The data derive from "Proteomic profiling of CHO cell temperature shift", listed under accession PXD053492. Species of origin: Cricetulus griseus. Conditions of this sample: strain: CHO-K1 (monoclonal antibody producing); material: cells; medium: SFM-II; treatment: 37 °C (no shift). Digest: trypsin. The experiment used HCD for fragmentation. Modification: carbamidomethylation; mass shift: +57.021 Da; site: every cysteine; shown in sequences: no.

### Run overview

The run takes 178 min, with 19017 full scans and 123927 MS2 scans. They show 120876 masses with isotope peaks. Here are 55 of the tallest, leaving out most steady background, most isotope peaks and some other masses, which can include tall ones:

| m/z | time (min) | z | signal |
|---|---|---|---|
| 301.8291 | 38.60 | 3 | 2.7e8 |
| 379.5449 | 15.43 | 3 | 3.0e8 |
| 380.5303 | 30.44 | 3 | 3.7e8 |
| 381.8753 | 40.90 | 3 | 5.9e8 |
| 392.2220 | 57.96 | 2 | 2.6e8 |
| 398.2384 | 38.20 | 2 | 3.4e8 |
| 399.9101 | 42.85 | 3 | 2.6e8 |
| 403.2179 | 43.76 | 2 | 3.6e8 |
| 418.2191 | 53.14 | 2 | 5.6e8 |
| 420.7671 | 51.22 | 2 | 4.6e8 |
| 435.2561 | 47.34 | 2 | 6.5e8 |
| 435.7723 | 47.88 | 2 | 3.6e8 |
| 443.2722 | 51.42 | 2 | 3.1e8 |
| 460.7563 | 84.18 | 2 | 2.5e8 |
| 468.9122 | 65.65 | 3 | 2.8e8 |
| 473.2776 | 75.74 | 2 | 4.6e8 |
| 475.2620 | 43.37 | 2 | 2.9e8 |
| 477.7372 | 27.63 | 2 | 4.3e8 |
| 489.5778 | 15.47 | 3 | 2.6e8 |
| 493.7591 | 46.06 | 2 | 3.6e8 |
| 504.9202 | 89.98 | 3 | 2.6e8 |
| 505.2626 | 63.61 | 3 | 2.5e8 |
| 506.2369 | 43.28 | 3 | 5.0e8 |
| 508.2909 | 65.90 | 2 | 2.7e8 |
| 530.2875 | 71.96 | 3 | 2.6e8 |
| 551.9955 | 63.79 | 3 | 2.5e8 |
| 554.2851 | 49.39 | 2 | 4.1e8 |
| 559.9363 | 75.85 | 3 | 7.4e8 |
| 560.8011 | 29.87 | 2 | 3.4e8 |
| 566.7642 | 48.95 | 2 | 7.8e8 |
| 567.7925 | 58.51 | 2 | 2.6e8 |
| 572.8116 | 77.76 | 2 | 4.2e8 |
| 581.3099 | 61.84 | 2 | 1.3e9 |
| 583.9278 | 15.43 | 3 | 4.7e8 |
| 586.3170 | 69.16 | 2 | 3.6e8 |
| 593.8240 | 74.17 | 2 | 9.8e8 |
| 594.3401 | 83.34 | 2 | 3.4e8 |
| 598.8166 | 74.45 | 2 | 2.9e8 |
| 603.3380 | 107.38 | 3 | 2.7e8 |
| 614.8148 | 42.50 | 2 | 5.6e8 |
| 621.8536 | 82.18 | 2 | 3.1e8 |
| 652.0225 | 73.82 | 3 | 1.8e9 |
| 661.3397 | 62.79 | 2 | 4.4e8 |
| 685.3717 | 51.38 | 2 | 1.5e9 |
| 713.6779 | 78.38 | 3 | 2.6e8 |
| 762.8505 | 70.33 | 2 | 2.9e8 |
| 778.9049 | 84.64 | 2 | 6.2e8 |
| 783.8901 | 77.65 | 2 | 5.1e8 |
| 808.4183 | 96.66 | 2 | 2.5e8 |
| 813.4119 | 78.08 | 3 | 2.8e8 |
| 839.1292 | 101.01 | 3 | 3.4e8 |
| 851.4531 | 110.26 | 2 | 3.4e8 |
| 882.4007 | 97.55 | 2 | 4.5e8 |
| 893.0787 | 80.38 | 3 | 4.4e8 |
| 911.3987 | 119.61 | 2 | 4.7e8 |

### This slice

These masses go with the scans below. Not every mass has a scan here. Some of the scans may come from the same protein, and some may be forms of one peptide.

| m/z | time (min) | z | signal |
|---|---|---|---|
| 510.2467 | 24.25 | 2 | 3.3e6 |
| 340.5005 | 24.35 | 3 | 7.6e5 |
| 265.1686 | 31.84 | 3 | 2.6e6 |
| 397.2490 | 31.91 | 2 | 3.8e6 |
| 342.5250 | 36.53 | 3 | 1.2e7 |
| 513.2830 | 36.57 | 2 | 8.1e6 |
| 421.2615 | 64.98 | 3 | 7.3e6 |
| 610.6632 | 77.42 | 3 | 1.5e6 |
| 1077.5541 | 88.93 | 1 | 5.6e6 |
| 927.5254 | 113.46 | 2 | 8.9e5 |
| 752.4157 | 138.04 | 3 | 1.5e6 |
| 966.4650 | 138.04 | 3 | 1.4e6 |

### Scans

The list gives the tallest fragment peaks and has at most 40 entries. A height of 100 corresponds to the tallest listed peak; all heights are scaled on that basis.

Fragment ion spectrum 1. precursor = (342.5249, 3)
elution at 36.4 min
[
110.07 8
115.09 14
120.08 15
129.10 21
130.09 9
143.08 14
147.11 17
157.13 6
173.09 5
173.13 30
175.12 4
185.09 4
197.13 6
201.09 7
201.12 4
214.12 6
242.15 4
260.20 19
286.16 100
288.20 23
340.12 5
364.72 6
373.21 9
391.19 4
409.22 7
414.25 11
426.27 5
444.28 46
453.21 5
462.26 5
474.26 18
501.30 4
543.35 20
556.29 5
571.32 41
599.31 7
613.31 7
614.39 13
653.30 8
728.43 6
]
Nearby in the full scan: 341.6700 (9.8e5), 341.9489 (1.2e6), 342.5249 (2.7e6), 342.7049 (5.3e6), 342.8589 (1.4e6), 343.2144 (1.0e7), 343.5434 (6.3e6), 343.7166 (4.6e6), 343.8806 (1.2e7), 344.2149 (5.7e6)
Best match: LAELHSDLK (prob. 90%)
Assignments:
| m/z | ion |
|---|---|
| 147.11 | y1 |
| 260.20 | y2 |
| 462.26 | y4 |
| 599.31 | y5 |
| 129.10 | y1-H2O |
| 130.09 | y1-NH3 |
| 157.13 | a2 |
| 110.07 | Imm-H |

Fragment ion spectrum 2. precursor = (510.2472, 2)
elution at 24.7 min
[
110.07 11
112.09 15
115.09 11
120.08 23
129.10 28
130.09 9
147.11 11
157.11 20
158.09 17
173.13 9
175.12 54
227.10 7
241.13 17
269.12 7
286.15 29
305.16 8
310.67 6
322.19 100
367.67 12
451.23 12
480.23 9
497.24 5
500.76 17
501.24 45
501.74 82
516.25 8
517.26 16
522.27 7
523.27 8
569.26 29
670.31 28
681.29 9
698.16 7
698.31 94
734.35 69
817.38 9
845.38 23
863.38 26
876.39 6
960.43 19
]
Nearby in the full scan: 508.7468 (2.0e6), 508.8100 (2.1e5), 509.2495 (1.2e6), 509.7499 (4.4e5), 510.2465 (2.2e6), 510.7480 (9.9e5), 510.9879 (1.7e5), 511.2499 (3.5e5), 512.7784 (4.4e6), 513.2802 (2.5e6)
Best match: REPGEEFR (prob. 99%)
Assignments:
| m/z | ion |
|---|---|
| 175.12 | y1 |
| 322.19 | y2 |
| 451.23 | y3 |
| 734.35 | y6 |
| 367.67 | y6^2 |
| 863.38 | y7 |
| 286.15 | b2 |
| 569.26 | b5 |
| 698.31 | b6 |
| 845.38 | b7 |
| 157.11 | y1-H2O |
| 158.09 | y1-NH3 |
| 305.16 | y2-NH3 |
| 269.12 | b2-NH3 |
| 681.29 | b6-NH3 |
| 670.31 | a6 |
| 817.38 | a7 |
| 501.24 | p-H2O^2 |
| 501.74 | p-NH3^2 |
| 227.10 | internal-EP |
| 112.09 | Imm-R-NH3 |
| 120.08 | Imm-F |

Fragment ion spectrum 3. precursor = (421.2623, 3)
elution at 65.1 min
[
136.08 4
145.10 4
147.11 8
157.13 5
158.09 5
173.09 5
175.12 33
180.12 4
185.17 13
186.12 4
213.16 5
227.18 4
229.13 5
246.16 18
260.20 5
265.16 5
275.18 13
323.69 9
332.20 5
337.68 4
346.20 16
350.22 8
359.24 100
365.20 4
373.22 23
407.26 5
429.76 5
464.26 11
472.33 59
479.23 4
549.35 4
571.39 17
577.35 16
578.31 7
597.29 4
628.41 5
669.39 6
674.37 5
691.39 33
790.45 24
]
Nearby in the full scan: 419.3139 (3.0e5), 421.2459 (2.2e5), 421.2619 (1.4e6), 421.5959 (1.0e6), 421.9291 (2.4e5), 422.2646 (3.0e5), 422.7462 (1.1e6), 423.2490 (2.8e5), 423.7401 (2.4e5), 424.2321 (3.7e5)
Best match: LVHNLNVILAR (prob. 99%)
Assignments:
| m/z | ion |
|---|---|
| 175.12 | y1 |
| 246.16 | y2 |
| 359.24 | y3 |
| 180.12 | y3^2 |
| 472.33 | y4 |
| 571.39 | y5 |
| 213.16 | b2 |
| 350.22 | b3 |
| 464.26 | b4 |
| 577.35 | b5 |
| 691.39 | b6 |
| 346.20 | b6^2 |
| 790.45 | b7 |
| 158.09 | y1-NH3 |
| 229.13 | y2-NH3 |
| 337.68 | b6-NH3^2 |
| 185.17 | a2 |
| 549.35 | a5 |

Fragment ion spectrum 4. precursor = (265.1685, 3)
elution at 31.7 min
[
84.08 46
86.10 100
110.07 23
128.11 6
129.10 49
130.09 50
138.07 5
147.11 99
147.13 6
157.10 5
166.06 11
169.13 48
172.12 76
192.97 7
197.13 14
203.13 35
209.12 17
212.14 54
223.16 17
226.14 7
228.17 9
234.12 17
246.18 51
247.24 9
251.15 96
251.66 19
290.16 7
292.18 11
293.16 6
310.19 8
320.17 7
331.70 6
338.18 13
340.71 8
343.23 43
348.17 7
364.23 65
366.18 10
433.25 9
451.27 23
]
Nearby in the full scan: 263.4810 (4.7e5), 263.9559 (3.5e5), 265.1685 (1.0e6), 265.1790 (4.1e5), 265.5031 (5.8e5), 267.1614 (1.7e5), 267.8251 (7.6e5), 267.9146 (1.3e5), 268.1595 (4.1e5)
Best match: LHLSPVK (prob. 99%)
Assignments:
| m/z | ion |
|---|---|
| 147.11 | y1 |
| 246.18 | y2 |
| 343.23 | y3 |
| 172.12 | y3^2 |
| 340.71 | y6^2 |
| 251.15 | b2 |
| 364.23 | b3 |
| 451.27 | b4 |
| 226.14 | b4^2 |
| 129.10 | y1-H2O |
| 130.09 | y1-NH3 |
| 228.17 | y2-H2O |
| 331.70 | y6-H2O^2 |
| 433.25 | b4-H2O |
| 223.16 | a2 |
| 169.13 | internal-PV-CO |
| 197.13 | internal-PV |
| 320.17 | internal-HLS-H2O |
| 338.18 | internal-HLS |
| 84.08 | Imm-K-NH3 |
| 86.10 | Imm-L/I |
| 110.07 | Imm-H |

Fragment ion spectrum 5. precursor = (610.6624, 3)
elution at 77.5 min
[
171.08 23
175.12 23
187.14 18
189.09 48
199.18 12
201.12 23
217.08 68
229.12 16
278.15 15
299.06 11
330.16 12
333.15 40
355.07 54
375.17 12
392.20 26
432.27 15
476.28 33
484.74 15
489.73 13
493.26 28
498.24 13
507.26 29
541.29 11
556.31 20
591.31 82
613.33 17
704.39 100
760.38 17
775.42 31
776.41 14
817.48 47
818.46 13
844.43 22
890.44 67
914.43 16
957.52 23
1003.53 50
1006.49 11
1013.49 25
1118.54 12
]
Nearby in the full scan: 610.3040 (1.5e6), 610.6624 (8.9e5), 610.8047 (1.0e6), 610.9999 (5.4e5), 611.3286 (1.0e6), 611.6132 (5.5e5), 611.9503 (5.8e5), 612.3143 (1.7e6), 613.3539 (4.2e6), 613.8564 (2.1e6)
Best match: EKIHEYNVLLDTLSR (prob. 90%)
Assignments:
| m/z | ion |
|---|---|
| 175.12 | y1 |
| 476.28 | y4 |
| 591.31 | y5 |
| 704.39 | y6 |
| 817.48 | y7 |
| 507.26 | b8^2 |
| 776.41 | b13-NH3^2 |
| 330.16 | internal-LDT |

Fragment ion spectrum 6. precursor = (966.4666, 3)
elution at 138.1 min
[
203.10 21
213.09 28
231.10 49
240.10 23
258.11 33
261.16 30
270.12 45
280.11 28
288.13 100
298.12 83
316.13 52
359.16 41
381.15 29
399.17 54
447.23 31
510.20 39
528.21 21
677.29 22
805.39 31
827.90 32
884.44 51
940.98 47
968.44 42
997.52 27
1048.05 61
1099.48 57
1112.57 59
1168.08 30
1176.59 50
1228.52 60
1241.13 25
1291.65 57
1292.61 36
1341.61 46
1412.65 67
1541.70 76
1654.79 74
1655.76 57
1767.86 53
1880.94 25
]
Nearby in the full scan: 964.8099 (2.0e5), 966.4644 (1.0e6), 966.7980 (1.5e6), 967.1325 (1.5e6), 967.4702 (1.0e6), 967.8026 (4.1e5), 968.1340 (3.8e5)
Best match: EWTEQETLLLLEALEMYKDDWNK (prob. 99%)
Assignments:
| m/z | ion |
|---|---|
| 261.16 | y2 |
| 447.23 | y3 |
| 677.29 | y5 |
| 805.39 | y6 |
| 968.44 | y7 |
| 1099.48 | y8 |
| 1228.52 | y9 |
| 1341.61 | y10 |
| 1412.65 | y11 |
| 1541.70 | y12 |
| 1654.79 | y13 |
| 827.90 | y13^2 |
| 1767.86 | y14 |
| 884.44 | y14^2 |
| 1880.94 | y15 |
| 940.98 | y15^2 |
| 997.52 | y16^2 |
| 1048.05 | y17^2 |
| 1112.57 | y18^2 |
| 1176.59 | y19^2 |
| 1241.13 | y20^2 |
| 1291.65 | y21^2 |
| 316.13 | b2 |
| 1168.08 | y19-NH3^2 |
| 298.12 | b2-H2O |
| 399.17 | b3-H2O |
| 528.21 | b4-H2O |
| 288.13 | a2 |
| 203.10 | internal-TE-CO |
| 213.09 | internal-TE-H2O |
| 231.10 | internal-TE |
| 240.10 | internal-EQ-H2O |
| 258.11 | internal-EQ |
| 359.16 | internal-TEQ |

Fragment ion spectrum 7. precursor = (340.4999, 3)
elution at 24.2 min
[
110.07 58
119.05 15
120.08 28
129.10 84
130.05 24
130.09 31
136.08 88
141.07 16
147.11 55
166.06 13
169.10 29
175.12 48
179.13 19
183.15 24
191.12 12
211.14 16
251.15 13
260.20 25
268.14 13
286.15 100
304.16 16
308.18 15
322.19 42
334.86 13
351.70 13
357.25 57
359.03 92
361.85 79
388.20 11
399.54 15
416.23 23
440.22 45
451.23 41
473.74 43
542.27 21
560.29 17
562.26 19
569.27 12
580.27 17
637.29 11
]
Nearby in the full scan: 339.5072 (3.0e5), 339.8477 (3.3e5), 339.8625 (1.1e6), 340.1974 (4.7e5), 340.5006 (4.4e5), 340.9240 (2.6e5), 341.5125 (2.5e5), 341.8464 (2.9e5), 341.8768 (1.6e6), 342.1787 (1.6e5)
The same neutral mass as scan 2, at another charge and at about the same time. Shared peaks include that scan's b2, b5, y1, y2 and y3.
Best match: REPGEEFR (prob. 99%)
Assignments:
| m/z | ion |
|---|---|
| 175.12 | y1 |
| 322.19 | y2 |
| 451.23 | y3 |
| 580.27 | y4 |
| 637.29 | y5 |
| 286.15 | b2 |
| 440.22 | b4 |
| 569.27 | b5 |
| 562.26 | y4-H2O |
| 268.14 | b2-H2O |
| 120.08 | Imm-F |

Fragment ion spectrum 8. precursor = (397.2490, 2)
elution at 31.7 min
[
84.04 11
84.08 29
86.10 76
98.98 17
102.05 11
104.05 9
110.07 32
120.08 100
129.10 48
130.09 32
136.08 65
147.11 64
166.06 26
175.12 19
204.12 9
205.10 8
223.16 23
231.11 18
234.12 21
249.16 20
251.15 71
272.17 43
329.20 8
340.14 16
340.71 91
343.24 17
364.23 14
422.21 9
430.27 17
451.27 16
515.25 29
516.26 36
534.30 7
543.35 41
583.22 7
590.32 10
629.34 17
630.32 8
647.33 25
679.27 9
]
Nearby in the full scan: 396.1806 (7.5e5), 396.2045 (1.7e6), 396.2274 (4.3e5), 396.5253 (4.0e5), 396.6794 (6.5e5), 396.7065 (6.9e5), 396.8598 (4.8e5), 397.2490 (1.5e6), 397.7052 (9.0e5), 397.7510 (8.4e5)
Same neutral mass as scan 4, at another charge and at about the same time. Recurring here: scan 4's b2, b3, b4, y1, y3 and y6^2.
Best match: LHLSPVK (prob. 99%)
Assignments:
| m/z | ion |
|---|---|
| 147.11 | y1 |
| 343.24 | y3 |
| 430.27 | y4 |
| 543.35 | y5 |
| 340.71 | y6^2 |
| 251.15 | b2 |
| 364.23 | b3 |
| 451.27 | b4 |
| 129.10 | y1-H2O |
| 130.09 | y1-NH3 |
| 223.16 | a2 |
| 84.08 | Imm-K-NH3 |
| 86.10 | Imm-L/I |
| 110.07 | Imm-H |

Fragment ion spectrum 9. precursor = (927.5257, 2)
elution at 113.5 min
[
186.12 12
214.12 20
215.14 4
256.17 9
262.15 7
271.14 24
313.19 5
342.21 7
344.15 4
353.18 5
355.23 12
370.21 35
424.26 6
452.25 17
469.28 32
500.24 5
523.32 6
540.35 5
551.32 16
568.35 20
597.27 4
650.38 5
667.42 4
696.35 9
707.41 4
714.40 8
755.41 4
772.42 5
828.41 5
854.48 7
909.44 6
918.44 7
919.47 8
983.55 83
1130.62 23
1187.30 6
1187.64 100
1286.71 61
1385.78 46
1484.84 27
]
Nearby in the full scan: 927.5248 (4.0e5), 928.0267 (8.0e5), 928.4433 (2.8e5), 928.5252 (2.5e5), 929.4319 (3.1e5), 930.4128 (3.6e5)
Best match: NVGVVVVGFPATPIIESR (prob. 99%)
Assignments:
| m/z | ion |
|---|---|
| 262.15 | y2 |
| 983.55 | y9 |
| 1130.62 | y10 |
| 1187.64 | y11 |
| 1286.71 | y12 |
| 1385.78 | y13 |
| 1484.84 | y14 |
| 214.12 | b2 |
| 271.14 | b3 |
| 370.21 | b4 |
| 469.28 | b5 |
| 568.35 | b6 |
| 667.42 | b7 |
| 353.18 | b4-NH3 |
| 452.25 | b5-NH3 |
| 551.32 | b6-NH3 |
| 650.38 | b7-NH3 |
| 707.41 | b8-NH3 |
| 854.48 | b9-NH3 |
| 186.12 | a2 |
| 342.21 | a4 |
| 540.35 | a6 |
| 256.17 | internal-VGV |
| 355.23 | internal-VGVV |

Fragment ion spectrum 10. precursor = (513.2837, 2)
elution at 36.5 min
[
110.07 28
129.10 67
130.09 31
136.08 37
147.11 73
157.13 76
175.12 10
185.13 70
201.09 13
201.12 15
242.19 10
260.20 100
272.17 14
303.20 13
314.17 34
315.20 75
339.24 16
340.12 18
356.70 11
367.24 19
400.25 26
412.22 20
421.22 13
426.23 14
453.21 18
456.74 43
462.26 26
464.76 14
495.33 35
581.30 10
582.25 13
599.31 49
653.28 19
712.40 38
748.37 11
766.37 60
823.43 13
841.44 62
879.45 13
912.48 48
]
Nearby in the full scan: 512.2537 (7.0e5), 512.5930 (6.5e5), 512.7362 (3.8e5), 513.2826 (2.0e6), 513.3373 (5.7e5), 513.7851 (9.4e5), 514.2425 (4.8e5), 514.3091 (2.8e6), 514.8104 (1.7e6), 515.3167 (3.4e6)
Same neutral mass as scan 1, at another charge and at about the same time. The peaks in common include scan 1's y1, y2, y4 and y5.
Best match: LAELHSDLK (prob. 99%)
Assignments:
| m/z | ion |
|---|---|
| 147.11 | y1 |
| 260.20 | y2 |
| 462.26 | y4 |
| 599.31 | y5 |
| 712.40 | y6 |
| 356.70 | y6^2 |
| 841.44 | y7 |
| 421.22 | y7^2 |
| 912.48 | y8 |
| 456.74 | y8^2 |
| 185.13 | b2 |
| 314.17 | b3 |
| 766.37 | b7 |
| 879.45 | b8 |
| 129.10 | y1-H2O |
| 130.09 | y1-NH3 |
| 242.19 | y2-H2O |
| 581.30 | y5-H2O |
| 823.43 | y7-H2O |
| 412.22 | y7-H2O^2 |
| 748.37 | b7-H2O |
| 157.13 | a2 |
| 201.09 | internal-AE |
| 340.12 | internal-HSD |
| 453.21 | internal-LHSD |
| 110.07 | Imm-H |

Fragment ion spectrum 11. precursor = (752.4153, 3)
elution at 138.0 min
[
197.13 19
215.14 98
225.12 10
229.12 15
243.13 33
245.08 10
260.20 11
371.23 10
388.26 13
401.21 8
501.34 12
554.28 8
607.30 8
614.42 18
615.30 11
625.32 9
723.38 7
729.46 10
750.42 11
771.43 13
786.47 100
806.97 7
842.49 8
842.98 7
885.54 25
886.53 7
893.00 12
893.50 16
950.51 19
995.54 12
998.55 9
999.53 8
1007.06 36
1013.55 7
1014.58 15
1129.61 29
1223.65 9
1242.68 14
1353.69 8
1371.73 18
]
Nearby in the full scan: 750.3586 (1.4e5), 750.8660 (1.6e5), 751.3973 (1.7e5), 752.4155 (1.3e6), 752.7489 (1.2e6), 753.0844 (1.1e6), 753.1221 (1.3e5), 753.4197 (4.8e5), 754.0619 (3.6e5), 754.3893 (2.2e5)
Best match: EILDTALKEIDEVGDLLQLK (prob. 99%)
Assignments:
| m/z | ion |
|---|---|
| 260.20 | y2 |
| 388.26 | y3 |
| 501.34 | y4 |
| 614.42 | y5 |
| 729.46 | y6 |
| 786.47 | y7 |
| 885.54 | y8 |
| 1014.58 | y9 |
| 1129.61 | y10 |
| 1242.68 | y11 |
| 1371.73 | y12 |
| 750.42 | y13^2 |
| 806.97 | y14^2 |
| 842.49 | y15^2 |
| 893.00 | y16^2 |
| 950.51 | y17^2 |
| 1007.06 | y18^2 |
| 243.13 | b2 |
| 1013.55 | b9 |
| 371.23 | y3-NH3 |
| 998.55 | y18-NH3^2 |
| 225.12 | b2-H2O |
| 554.28 | b5-H2O |
| 625.32 | b6-H2O |
| 995.54 | b9-H2O |
| 1223.65 | b11-H2O |
| 1353.69 | b12-NH3 |
| 215.14 | a2 |
| 229.12 | internal-LD |
| 245.08 | internal-DE |
| 893.50 | y16^2 13C |

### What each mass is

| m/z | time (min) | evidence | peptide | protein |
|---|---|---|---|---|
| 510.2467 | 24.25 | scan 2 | REPGEEFR | Lrpap1 |
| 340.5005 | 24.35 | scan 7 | REPGEEFR | Lrpap1 |
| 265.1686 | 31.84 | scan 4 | LHLSPVK | Lrpap1 |
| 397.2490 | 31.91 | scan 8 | LHLSPVK | Lrpap1 |
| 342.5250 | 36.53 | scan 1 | LAELHSDLK | Lrpap1 |
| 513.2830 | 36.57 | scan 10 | LAELHSDLK | Lrpap1 |
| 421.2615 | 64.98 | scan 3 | LVHNLNVILAR | Lrpap1 |
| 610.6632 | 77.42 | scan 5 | EKIHEYNVLLDTLSR | Lrpap1 |
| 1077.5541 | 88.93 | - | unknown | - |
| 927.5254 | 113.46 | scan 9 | NVGVVVVGFPATPIIESR | SPTLC2 |
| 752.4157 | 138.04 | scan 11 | EILDTALKEIDEVGDLLQLK | SPTLC2 |
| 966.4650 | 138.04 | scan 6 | EWTEQETLLLLEALEMYKDDWNK | Smarcc1 |

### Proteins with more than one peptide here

- Scans 1, 2, 3, 4, 5, 7, 8 and 10: 5 peptides of Alpha-2-macroglobulin receptor-associated protein (Lrpap1, A0A8C2MNG9). These scans cover residues 51-58, 72-87, 114-124 and 184-198 of its 360 residues.
- Scans 9 and 11: 2 peptides of Serine palmitoyltransferase 2 (SPTLC2, O54694). These scans cover residues 488-505 and 517-536 of its 560 residues.